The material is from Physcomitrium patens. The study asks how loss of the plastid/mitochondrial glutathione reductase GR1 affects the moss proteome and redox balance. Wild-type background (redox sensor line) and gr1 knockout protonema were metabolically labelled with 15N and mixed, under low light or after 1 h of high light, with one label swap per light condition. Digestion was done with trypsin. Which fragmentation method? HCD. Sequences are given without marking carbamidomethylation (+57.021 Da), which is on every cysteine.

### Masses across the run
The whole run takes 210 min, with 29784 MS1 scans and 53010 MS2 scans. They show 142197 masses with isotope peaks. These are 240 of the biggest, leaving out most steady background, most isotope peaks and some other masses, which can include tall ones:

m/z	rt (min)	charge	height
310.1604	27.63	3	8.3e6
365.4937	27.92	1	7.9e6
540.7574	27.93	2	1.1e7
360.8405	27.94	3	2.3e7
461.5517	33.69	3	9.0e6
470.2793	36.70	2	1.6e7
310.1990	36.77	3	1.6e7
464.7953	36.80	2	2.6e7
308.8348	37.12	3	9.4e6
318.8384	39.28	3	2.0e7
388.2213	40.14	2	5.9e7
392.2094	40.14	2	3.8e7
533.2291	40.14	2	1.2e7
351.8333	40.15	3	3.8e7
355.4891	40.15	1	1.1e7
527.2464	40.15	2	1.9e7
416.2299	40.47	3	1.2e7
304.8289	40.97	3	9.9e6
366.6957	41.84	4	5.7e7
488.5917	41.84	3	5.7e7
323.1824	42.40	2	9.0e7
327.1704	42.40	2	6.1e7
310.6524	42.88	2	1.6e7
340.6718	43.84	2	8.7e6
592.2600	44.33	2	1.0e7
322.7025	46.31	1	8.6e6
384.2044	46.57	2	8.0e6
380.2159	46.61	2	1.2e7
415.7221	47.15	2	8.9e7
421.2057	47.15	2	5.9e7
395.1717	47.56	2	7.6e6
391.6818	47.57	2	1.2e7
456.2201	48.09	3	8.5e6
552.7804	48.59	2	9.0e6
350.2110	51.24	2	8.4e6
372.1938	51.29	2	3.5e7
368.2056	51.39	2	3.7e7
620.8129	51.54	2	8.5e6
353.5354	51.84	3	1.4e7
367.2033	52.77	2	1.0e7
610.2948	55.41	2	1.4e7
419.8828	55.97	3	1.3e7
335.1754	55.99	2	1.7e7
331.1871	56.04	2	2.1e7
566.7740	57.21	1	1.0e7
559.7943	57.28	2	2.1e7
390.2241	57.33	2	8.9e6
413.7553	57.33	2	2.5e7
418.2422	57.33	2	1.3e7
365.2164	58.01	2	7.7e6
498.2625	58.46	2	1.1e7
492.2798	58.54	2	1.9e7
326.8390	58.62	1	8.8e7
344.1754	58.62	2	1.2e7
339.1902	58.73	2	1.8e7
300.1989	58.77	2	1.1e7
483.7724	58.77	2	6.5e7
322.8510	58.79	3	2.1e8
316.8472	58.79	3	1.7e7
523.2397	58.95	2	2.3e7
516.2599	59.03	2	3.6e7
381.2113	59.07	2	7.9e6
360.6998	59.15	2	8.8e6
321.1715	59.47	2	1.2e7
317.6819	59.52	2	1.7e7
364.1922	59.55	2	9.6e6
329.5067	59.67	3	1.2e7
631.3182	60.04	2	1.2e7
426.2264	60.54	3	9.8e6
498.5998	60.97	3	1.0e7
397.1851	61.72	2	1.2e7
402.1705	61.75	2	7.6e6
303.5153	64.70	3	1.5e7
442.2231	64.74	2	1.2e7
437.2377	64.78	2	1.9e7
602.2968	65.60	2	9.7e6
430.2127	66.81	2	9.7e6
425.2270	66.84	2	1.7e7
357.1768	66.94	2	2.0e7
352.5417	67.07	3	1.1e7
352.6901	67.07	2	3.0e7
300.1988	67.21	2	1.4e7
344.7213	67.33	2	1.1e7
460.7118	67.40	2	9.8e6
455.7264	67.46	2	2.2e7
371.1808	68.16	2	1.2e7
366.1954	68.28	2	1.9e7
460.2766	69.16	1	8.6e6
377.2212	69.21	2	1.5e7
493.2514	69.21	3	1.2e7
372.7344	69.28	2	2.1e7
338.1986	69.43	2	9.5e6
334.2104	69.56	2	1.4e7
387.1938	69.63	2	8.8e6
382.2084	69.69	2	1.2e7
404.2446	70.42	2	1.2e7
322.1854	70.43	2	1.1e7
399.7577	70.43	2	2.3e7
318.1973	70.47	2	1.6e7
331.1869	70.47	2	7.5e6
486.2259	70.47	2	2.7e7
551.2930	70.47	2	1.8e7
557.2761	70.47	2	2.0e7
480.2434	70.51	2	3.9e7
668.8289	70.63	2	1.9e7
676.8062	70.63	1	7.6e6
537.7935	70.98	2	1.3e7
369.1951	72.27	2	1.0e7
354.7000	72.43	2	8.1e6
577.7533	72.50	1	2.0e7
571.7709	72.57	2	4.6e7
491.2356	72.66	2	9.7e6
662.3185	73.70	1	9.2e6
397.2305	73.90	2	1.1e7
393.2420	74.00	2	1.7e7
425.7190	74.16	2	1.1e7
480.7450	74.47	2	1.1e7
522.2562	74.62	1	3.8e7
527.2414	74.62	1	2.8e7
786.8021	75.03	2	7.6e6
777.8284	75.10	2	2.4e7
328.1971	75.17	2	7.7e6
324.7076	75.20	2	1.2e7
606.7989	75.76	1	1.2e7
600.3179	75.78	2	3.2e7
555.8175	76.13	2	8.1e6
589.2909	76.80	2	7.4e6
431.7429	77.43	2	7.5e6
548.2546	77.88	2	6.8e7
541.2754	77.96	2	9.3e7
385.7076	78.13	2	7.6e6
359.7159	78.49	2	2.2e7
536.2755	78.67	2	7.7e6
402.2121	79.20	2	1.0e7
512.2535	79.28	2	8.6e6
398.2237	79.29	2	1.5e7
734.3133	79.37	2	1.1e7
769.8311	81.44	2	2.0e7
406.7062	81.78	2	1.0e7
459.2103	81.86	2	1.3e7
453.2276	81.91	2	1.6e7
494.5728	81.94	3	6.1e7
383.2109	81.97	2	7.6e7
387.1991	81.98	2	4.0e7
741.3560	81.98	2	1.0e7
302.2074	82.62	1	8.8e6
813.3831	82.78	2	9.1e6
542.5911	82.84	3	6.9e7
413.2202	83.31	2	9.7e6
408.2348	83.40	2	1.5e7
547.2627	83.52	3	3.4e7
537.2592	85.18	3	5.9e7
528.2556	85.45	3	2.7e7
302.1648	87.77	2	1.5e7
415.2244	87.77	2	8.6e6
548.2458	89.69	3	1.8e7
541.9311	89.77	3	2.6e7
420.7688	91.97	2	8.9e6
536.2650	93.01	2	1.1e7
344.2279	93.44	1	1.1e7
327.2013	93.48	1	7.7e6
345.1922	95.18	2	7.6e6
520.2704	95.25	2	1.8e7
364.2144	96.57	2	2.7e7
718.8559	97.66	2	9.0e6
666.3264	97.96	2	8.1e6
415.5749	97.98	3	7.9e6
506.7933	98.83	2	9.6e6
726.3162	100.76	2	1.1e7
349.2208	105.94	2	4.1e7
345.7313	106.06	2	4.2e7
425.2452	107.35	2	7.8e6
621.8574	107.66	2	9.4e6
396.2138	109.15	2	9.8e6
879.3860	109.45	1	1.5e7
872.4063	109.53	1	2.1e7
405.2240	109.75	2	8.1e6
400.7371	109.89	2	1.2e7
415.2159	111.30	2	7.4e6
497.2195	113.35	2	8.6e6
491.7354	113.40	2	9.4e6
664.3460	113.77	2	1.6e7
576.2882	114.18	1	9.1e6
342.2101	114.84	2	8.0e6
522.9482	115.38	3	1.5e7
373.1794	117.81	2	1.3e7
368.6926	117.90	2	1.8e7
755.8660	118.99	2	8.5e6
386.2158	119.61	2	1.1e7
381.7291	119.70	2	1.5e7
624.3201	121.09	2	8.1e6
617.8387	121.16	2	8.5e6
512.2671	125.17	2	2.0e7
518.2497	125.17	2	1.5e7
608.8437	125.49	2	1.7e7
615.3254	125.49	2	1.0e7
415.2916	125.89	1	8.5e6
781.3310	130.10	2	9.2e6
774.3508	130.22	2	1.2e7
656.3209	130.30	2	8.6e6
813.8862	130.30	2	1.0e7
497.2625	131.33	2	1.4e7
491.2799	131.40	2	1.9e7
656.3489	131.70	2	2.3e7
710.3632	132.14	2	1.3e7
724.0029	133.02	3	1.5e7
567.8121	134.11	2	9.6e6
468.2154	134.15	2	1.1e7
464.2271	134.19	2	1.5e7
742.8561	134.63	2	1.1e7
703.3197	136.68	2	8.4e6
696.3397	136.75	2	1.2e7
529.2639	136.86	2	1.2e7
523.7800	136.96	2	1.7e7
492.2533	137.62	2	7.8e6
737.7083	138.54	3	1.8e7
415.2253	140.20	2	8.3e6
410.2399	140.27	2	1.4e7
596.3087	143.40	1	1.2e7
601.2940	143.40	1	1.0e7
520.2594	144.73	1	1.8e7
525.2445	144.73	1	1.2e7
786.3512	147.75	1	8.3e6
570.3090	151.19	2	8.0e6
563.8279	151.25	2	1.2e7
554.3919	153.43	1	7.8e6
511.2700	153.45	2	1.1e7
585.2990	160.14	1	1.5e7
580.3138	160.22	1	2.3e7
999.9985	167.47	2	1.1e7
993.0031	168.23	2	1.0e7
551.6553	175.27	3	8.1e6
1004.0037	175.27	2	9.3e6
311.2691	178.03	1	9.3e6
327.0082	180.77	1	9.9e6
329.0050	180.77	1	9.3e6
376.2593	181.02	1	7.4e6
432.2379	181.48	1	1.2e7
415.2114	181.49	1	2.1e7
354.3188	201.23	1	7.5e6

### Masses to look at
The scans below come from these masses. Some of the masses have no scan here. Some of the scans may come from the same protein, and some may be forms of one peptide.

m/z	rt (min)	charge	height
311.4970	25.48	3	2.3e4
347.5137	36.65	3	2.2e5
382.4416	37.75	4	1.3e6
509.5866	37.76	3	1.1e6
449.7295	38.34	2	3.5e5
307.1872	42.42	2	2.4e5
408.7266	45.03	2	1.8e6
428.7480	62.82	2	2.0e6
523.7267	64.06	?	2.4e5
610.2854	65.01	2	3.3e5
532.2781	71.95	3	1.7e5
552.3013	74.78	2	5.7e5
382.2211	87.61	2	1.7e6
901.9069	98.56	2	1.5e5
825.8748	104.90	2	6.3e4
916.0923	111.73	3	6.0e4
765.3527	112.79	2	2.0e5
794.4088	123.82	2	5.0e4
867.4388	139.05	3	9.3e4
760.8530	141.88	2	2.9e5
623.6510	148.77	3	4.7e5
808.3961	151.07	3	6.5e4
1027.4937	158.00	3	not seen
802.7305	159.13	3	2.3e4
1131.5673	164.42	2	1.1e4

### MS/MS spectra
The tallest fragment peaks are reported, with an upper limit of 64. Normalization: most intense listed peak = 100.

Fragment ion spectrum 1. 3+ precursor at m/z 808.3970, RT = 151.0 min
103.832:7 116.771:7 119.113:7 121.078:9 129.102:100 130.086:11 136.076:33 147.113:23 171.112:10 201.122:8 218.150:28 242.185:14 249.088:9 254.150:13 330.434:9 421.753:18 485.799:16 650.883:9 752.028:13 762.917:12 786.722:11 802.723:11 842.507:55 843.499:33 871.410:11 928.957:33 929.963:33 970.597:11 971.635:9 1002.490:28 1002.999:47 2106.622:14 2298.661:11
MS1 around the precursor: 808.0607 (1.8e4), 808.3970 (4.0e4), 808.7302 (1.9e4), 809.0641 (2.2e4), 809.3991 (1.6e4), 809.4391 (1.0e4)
Fragment annotation:
y_1: 147.113
y_2: 218.150
y_8: 842.507
y_8^2: 421.753
y_9: 970.597
y_9^2: 485.799
y_13^2: 762.917
y_16^2: 928.957
y_17^2: 1002.490
b_2: 171.112
y_1-H2O: 129.102
y_1-NH3: 130.086
y_2-NH3: 201.122
b_3-H2O: 254.150
prec-CH4SO^3: 786.722
internal IK: 242.185
internal TM(+15.99): 249.088
immonium Y: 136.076
y_17^2+i: 1002.999
Proposed sequence: LGTM(+15.99)FGCDYYDIKPDLVTVAK as its M+1 isotope, fairly high, 90%
Source protein: Uncharacterized protein (LOC112285886, A0A2K1LAP2)

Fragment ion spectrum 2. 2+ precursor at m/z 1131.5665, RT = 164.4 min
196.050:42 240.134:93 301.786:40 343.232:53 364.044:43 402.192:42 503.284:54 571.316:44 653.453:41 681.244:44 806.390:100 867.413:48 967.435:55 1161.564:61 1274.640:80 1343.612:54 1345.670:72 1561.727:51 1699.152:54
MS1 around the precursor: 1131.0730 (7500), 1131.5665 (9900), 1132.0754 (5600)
Fragment annotation:
y_5: 503.284
y_8: 806.390
y_11: 1161.564
y_12: 1274.640
y_13: 1345.670
b_6: 571.316
b_3-H2O: 240.134
Proposed sequence: VSALEAESEALNQLSTDDLAGK as its M+1 isotope, fairly high, 90%
Source protein: Uncharacterized protein (LOC112284824, A0A2K1KBK5)

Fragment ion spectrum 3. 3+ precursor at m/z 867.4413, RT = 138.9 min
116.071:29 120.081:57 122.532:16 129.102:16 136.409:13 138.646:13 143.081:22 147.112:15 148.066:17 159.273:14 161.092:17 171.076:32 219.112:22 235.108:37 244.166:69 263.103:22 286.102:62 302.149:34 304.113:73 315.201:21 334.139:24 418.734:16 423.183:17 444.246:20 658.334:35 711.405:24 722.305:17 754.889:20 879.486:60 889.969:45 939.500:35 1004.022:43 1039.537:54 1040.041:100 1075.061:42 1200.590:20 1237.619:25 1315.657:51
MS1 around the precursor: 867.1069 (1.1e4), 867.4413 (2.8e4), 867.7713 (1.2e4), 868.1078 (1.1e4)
Fragment annotation:
y_1: 147.112
y_2: 244.166
y_3: 315.201
y_4: 444.246
y_7: 711.405
y_9: 879.486
y_12: 1237.619
y_15^2: 754.889
y_18^2: 889.969
y_19^2: 939.500
y_20^2: 1004.022
y_21^2: 1039.537
y_22^2: 1075.061
b_3: 304.113
b_7: 722.305
y_1-H2O: 129.102
b_2-H2O: 171.076
b_3-H2O: 286.102
a_2: 161.092
internal AA: 143.081
internal FA: 219.112
internal DF-CO: 235.108
internal DF: 263.103
internal DFA: 334.139
immonium F: 120.081
y_21^2+i: 1040.041
Proposed sequence: STDFAAEVAAQTAVKDDPAPAVEAPK as its M+1 isotope, high, 99%
Source protein: Elongation factor Ts, mitochondrial (EFTS, A0A7I4DAG0)

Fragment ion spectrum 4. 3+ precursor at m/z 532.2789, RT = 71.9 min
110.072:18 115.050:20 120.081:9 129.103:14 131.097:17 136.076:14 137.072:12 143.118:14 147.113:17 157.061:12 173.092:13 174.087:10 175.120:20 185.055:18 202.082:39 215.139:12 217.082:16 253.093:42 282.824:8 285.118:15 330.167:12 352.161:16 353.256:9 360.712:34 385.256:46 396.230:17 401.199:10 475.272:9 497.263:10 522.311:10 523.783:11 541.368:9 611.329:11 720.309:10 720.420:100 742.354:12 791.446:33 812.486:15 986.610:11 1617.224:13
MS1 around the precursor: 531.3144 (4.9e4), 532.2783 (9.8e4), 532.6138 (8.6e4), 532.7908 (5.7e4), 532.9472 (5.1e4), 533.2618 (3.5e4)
Fragment annotation:
y_1: 175.120
y_3: 385.256
y_4: 522.311
y_6: 720.420
y_6^2: 360.712
y_7: 791.446
y_7^2: 396.230
y_11^2: 611.329
b_2: 202.082
b_2-NH3: 185.055
b_3-H2O: 285.118
a_2: 174.087
internal TA: 173.092
internal TD: 217.082
internal TDL: 330.167
immonium H: 110.072
Proposed sequence: SNTATTDLAPTHPIR, high, 99%
Source protein: 14-3-3 domain-containing protein (LOC112287935, A0A7I4EYS6)

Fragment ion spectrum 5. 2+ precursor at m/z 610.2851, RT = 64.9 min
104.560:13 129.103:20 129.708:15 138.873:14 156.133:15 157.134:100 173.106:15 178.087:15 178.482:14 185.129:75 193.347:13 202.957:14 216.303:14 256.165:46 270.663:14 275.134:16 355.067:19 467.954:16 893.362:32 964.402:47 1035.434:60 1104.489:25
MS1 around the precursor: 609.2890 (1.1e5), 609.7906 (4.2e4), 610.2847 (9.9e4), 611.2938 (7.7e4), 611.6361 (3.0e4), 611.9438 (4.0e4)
Fragment annotation:
y_7: 893.362
y_8: 964.402
y_9: 1035.434
b_2: 185.129
b_3: 256.165
y_1-H2O: 129.103
a_2: 157.134
Proposed sequence: ALAACDNDLEK, medium, 70%; alternatively ALAACDNDIEK, very low, 20%
Source protein: Elongation factor Ts, mitochondrial (EFTS, A0A7I4DAG0)

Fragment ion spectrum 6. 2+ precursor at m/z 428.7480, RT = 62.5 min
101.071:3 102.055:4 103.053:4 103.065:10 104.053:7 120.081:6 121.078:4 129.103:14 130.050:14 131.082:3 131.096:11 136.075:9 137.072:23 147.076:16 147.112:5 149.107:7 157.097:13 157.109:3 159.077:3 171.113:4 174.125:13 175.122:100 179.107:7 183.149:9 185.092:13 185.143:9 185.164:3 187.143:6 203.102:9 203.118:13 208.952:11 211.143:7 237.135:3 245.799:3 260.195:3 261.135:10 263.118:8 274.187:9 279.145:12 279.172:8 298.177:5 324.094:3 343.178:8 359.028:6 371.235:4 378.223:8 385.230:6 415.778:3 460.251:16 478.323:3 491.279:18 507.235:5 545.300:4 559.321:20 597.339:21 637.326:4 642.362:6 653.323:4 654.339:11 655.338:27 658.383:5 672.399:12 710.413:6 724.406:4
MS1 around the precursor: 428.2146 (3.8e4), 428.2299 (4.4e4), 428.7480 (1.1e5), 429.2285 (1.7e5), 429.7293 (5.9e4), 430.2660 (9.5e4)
Fragment annotation:
y_1: 175.122
y_2: 274.187
y_4: 460.251
y_5: 559.321
y_6: 672.399
y_7^2: 385.230
b_2: 185.092
b_3: 298.177
y_1-H2O: 157.109
a_2: 157.097
immonium E: 102.055
Proposed sequence: SPIVGEVR, fairly high, 90%
Source protein: Uncharacterized protein (LOC112285886, A0A2K1LAP2)

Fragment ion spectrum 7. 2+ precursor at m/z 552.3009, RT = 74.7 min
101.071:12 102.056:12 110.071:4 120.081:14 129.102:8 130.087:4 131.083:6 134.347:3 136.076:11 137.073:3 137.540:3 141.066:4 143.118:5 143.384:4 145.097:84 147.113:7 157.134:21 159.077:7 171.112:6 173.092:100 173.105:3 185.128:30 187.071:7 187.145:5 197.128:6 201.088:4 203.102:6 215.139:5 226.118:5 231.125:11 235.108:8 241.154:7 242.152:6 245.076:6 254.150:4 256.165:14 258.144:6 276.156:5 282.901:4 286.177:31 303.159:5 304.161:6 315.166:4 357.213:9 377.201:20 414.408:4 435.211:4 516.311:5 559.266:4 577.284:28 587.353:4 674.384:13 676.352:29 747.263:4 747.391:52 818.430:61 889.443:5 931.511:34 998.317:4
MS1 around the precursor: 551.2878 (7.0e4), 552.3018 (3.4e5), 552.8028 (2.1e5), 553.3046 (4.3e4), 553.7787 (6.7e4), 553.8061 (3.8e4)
Fragment annotation:
y_1: 147.113
y_2: 276.156
y_3: 377.201
y_5: 577.284
y_6: 676.352
y_7: 747.391
y_8: 818.430
y_9: 931.511
b_2: 173.092
b_3: 286.177
b_4: 357.213
y_1-H2O: 129.102
y_1-NH3: 130.087
y_2-H2O: 258.144
a_2: 145.097
internal AV-CO: 143.118
internal AL-CO: 157.134
internal AV: 171.112
internal AL: 185.128
internal AE: 201.088
internal AAV: 242.152
internal ALA: 256.165
immonium E: 102.056
Proposed sequence: TALAAVAETEK, high, 99%
Source protein: Uncharacterized protein (LOC112285886, A0A2K1LAP2)

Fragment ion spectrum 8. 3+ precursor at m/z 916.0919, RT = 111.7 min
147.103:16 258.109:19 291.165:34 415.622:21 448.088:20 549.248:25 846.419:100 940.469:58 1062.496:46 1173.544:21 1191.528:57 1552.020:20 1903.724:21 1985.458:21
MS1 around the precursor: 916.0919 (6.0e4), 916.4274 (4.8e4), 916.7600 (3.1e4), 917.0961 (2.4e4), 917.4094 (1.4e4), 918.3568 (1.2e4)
Fragment annotation:
y_3: 291.165
y_5: 549.248
y_8: 846.419
y_10: 1062.496
y_11: 1191.528
b_10: 940.469
internal QE: 258.109
Proposed sequence: APAVDQTSAVQEDSGVEDTPTVEEGSK, low, 60%
Source protein: Elongation factor Ts, mitochondrial (EFTS, A0A7I4DAG0), if the peptide is right

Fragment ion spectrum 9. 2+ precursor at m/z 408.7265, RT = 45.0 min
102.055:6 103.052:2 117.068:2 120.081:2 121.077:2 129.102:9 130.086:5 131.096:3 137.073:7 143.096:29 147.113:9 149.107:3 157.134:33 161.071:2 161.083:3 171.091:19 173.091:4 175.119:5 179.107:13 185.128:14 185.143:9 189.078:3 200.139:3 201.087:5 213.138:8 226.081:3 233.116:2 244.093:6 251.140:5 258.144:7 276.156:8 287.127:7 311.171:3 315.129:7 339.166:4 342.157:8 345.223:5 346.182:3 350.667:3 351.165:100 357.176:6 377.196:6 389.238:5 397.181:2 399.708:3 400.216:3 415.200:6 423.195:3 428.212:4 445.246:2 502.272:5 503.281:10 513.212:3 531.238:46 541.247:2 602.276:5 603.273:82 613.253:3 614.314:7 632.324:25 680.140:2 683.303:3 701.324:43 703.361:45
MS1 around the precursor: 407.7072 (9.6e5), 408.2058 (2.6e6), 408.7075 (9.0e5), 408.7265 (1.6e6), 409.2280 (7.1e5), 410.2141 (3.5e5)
Fragment annotation:
y_1: 147.113
y_2: 276.156
y_3: 389.238
y_4: 503.281
y_5: 632.324
y_6: 703.361
b_2: 185.128
b_4: 428.212
y_1-H2O: 129.102
y_1-NH3: 130.086
y_2-H2O: 258.144
y_5-H2O: 614.314
a_2: 157.134
prec-NH3^2: 400.216
internal AEN: 315.129
internal ENL-H2O: 339.166
internal ENL: 357.176
immonium E: 102.055
Proposed sequence: LAENLEK, high, 99%
Source protein: Uncharacterized protein (LOC112285886, A0A2K1LAP2)

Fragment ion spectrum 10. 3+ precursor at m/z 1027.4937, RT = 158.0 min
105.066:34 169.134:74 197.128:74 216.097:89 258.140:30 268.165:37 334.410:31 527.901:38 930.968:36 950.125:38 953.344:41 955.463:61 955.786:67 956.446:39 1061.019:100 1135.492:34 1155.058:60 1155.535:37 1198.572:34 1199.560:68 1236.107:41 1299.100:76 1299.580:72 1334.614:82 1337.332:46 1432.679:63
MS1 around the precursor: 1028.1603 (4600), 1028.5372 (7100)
Fragment annotation:
y_15^2: 930.968
y_17^2: 1061.019
y_19^2: 1155.058
y_20^2: 1198.572
y_22^2: 1299.100
y_23^2: 1334.614
y_25^2: 1432.679
y_25^3: 955.463
b_2: 216.097
b_13-NH3: 1299.580
internal PV-CO: 169.134
internal PV: 197.128
internal PVA: 268.165
Proposed sequence: SQPVASNSSTPYPFNESEIDRELNELR as its M+1 isotope, fairly high, 90%
Source protein: Uncharacterized protein (LOC112284824, A0A2K1KBK5)

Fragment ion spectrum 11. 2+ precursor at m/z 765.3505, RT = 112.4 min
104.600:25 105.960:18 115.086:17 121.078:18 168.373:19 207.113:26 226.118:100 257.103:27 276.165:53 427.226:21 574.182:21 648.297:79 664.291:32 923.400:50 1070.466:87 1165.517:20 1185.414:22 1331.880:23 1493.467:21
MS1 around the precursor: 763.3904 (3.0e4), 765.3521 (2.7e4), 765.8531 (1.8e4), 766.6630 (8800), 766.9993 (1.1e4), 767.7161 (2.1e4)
Fragment annotation:
y_2: 276.165
y_6: 664.291
y_9: 923.400
y_10: 1070.466
y_12^2: 648.297
a_2: 207.113
internal PQ: 226.118
Proposed sequence: SFPQFGTTGDTDTR, fairly high, 90%
Source protein: Chitin-binding type-1 domain-containing protein (LOC112283224, A0A2K1KDT1)

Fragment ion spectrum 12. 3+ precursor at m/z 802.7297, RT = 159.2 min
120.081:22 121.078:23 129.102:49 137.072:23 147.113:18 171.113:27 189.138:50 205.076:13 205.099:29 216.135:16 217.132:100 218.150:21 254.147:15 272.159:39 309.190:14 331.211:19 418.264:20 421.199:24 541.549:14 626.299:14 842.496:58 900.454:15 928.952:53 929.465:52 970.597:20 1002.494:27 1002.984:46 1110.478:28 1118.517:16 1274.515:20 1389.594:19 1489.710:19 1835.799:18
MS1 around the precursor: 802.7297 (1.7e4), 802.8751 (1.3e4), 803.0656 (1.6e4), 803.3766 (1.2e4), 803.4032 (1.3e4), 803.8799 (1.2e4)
Fragment annotation:
y_1: 147.113
y_2: 218.150
y_4: 418.264
y_8: 842.496
y_9: 970.597
y_15^2: 900.454
y_16^2: 928.952
y_17^2: 1002.494
y_19^2: 1118.517
b_2: 171.113
b_3: 272.159
y_1-H2O: 129.102
b_3-H2O: 254.147
immonium F: 120.081
Proposed sequence: LGTMFGCDYYDIKPDLVTVAK, high, 99%
Source protein: Uncharacterized protein (LOC112285886, A0A2K1LAP2)

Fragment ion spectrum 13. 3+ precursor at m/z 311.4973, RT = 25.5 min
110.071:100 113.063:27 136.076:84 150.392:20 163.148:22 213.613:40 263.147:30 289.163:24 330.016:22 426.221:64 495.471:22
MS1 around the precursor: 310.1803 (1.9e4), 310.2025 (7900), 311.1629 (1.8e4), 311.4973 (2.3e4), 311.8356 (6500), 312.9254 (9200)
Fragment annotation:
y_3: 289.163
y_4: 426.221
y_4^2: 213.613
y_5^2: 263.147
immonium H: 110.071
immonium Y: 136.076
Proposed sequence: VGSYVHGGR as its M+1 isotope, medium, 75%
Source protein: Elongation factor Ts, mitochondrial (EFTS, A0A7I4DAG0), if the peptide is right

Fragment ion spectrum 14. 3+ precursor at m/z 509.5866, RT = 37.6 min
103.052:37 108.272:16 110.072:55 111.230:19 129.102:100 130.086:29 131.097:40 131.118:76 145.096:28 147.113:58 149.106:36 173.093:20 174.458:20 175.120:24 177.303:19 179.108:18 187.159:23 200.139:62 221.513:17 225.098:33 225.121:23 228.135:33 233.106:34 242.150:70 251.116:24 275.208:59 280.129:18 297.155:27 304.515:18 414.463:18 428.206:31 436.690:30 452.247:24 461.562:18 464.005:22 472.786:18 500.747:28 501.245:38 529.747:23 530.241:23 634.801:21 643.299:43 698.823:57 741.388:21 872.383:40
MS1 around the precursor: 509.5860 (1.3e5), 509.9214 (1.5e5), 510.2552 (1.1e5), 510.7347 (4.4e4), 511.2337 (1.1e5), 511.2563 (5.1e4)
Fragment annotation:
y_1: 147.113
y_2: 275.208
y_7: 872.383
y_7^2: 436.690
y_9^2: 529.747
y_11^2: 643.299
b_2: 242.150
y_1-H2O: 129.102
y_1-NH3: 130.086
y_11-NH3^2: 634.801
y_12-NH3^2: 698.823
b_2-NH3: 225.121
b_4-NH3: 452.247
immonium H: 110.072
Proposed sequence: IQNLSVHDDDDKK, fairly high, 90%
Source protein: Uncharacterized protein (LOC112285886, A0A2K1LAP2)

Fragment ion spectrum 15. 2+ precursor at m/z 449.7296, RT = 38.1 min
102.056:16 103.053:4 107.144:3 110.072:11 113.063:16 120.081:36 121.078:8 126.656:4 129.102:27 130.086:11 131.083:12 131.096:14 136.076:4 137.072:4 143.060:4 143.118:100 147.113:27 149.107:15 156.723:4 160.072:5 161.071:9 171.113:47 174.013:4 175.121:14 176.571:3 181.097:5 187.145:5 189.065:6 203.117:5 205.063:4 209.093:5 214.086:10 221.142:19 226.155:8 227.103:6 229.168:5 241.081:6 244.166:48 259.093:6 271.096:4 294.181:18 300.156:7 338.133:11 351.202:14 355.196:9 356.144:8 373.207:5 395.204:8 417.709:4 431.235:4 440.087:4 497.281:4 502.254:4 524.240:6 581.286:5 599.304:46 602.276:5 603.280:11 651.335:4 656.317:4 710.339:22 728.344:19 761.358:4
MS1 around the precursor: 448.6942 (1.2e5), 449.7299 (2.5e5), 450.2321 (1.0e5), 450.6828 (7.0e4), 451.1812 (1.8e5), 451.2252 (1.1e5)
Fragment annotation:
y_1: 147.113
y_2: 244.166
y_3: 373.207
y_4: 502.254
y_5: 599.304
y_6: 728.344
b_2: 171.113
b_3: 300.156
y_1-H2O: 129.102
y_1-NH3: 130.086
y_2-H2O: 226.155
y_3-H2O: 355.196
y_6-H2O: 710.339
a_2: 143.118
internal EP-H2O: 209.093
internal EP: 227.103
internal EE-H2O: 241.081
internal EE: 259.093
internal EPE-H2O: 338.133
internal EPE: 356.144
immonium E: 102.056
Proposed sequence: AVEPEEPK, high, 99%
Source protein: Elongation factor Ts, mitochondrial (EFTS, A0A7I4DAG0)

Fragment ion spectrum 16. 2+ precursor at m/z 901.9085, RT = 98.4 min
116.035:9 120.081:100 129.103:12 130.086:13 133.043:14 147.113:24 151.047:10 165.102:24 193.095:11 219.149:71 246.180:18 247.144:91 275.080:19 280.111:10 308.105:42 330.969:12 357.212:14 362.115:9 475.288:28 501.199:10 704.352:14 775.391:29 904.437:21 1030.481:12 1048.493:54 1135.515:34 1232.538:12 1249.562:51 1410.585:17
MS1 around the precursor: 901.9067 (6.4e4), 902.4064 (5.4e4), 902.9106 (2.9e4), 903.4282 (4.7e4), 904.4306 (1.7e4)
Fragment annotation:
y_1: 147.113
y_2: 246.180
y_4: 475.288
y_6: 704.352
y_7: 775.391
y_8: 904.437
y_10: 1048.493
y_11: 1135.515
y_12: 1249.562
b_2: 247.144
y_1-H2O: 129.103
y_1-NH3: 130.086
y_3-NH3: 357.212
y_10-H2O: 1030.481
y_12-NH3: 1232.538
a_2: 219.149
internal CN: 275.080
internal FC-CO: 280.111
internal FC: 308.105
internal CNS: 362.115
immonium F: 120.081
immonium C(cam): 133.043
Proposed sequence: VFFCNSGSEANDTQVK, high, 99%
Source protein: Uncharacterized protein (LOC112285886, A0A2K1LAP2)

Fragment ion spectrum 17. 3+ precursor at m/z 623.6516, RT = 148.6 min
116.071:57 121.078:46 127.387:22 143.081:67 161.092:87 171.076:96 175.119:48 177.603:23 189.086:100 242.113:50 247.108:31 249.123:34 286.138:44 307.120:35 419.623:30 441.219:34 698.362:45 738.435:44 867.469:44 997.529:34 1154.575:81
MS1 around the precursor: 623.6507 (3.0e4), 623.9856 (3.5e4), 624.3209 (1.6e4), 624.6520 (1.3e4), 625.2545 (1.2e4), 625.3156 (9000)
Fragment annotation:
y_1: 175.119
y_3: 441.219
y_7: 867.469
y_10: 1154.575
y_12^2: 698.362
b_2: 189.086
b_2-H2O: 171.076
b_3-H2O: 242.113
a_2: 161.092
internal ADV: 286.138
Proposed sequence: STADVIQGTEEALLEHR, fairly high, 90%
Source protein: Uncharacterized protein (LOC112285886, A0A2K1LAP2)

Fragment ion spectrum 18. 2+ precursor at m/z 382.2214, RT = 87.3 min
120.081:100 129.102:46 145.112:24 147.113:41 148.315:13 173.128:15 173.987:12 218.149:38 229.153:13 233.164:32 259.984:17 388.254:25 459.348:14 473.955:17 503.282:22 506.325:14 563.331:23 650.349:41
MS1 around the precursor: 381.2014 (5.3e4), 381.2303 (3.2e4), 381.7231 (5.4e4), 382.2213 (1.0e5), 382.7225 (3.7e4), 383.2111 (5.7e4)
Fragment annotation:
y_1: 147.113
y_2: 218.149
y_4: 388.254
y_5: 503.282
y_6: 650.349
y_1-H2O: 129.102
a_2: 233.164
immonium F: 120.081
Proposed sequence: IFDGIAK, fairly high, 95%
Source protein: Uncharacterized protein (LOC112285886, A0A2K1LAP2)

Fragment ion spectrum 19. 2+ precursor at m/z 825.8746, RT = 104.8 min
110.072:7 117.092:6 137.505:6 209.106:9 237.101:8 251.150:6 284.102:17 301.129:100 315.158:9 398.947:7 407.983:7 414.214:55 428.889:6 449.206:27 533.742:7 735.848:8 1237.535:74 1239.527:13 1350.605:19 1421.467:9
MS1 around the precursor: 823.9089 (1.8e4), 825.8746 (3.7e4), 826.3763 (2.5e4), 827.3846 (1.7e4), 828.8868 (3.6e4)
Fragment annotation:
y_11: 1237.535
y_12: 1350.605
b_2: 301.129
b_3: 414.214
internal HL: 251.150
immonium H: 110.072
Proposed sequence: YHLPGESEEDFATR, low, 60%
Source protein: Uncharacterized protein (LOC112285886, A0A2K1LAP2), if the peptide is right

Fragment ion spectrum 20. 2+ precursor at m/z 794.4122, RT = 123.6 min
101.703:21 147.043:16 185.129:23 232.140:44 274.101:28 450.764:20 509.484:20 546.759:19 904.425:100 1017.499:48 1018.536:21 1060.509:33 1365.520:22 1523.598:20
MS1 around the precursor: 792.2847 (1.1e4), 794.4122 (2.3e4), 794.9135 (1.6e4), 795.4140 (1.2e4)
Fragment annotation:
y_2: 232.140
y_8: 904.425
y_9: 1017.499
b_2: 185.129
internal SEG: 274.101
Proposed sequence: IASEGLIGSYIHDGR, fairly high, 90%
Source protein: Elongation factor Ts, mitochondrial (EFTS, A0A7I4DAG0)

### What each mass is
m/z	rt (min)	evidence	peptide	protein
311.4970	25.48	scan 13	VGSYVHGGR as its M+1 isotope (uncertain)	EFTS, if the peptide is right
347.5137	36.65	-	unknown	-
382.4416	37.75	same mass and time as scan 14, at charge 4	IQNLSVHDDDDKK	Uncharacterized protein (A0A2K1LAP2)
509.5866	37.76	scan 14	IQNLSVHDDDDKK	Uncharacterized protein (A0A2K1LAP2)
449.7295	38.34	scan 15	AVEPEEPK	EFTS
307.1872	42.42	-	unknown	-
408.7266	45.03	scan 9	LAENLEK	Uncharacterized protein (A0A2K1LAP2)
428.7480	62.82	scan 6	SPIVGEVR	Uncharacterized protein (A0A2K1LAP2)
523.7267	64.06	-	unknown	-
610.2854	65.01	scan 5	ALAACDNDLEK (I or L uncertain)	EFTS
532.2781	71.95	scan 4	SNTATTDLAPTHPIR	14-3-3 domain-containing protein (A0A7I4EYS6)
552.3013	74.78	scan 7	TALAAVAETEK	Uncharacterized protein (A0A2K1LAP2)
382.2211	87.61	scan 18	IFDGIAK	Uncharacterized protein (A0A2K1LAP2)
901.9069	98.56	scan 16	VFFCNSGSEANDTQVK	Uncharacterized protein (A0A2K1LAP2)
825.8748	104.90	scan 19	YHLPGESEEDFATR (uncertain)	Uncharacterized protein (A0A2K1LAP2), if the peptide is right
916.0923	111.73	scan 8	APAVDQTSAVQEDSGVEDTPTVEEGSK (uncertain)	EFTS, if the peptide is right
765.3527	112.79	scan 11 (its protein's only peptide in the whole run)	SFPQFGTTGDTDTR	Chitin-binding type-1 domain-containing protein (A0A2K1KDT1) (rests on one peptide)
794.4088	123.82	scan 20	IASEGLIGSYIHDGR	EFTS
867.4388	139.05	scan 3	STDFAAEVAAQTAVKDDPAPAVEAPK as its M+1 isotope	EFTS
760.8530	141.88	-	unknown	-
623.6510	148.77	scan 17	STADVIQGTEEALLEHR	Uncharacterized protein (A0A2K1LAP2)
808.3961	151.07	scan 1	LGTM(+15.99)FGCDYYDIKPDLVTVAK as its M+1 isotope	Uncharacterized protein (A0A2K1LAP2)
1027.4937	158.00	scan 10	SQPVASNSSTPYPFNESEIDRELNELR as its M+1 isotope	Uncharacterized protein (A0A2K1KBK5)
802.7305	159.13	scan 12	LGTMFGCDYYDIKPDLVTVAK	Uncharacterized protein (A0A2K1LAP2)
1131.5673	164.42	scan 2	VSALEAESEALNQLSTDDLAGK as its M+1 isotope	Uncharacterized protein (A0A2K1KBK5)

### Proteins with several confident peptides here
- Scans 1, 6, 7, 9, 12, 14, 16, 17 and 18: 8 peptides of Uncharacterized protein (LOC112285886, A0A2K1LAP2). These scans cover residues 8-20, 24-40, 143-158, 234-240, 298-318, 336-342, 399-406 and 473-483 of its 493 residues. Scan 19 may belong here too.
- Scans 2 and 10: 2 peptides of Uncharacterized protein (LOC112284824, A0A2K1KBK5). These scans cover residues 277-298 and 333-359 of its 365 residues.
- Scans 3, 5, 15 and 20: 4 peptides of Elongation factor Ts, mitochondrial (EFTS, A0A7I4DAG0). These scans cover residues 582-589, 796-821, 860-870 and 890-904 of its 1053 residues. Scans 8 and 13 may belong here too.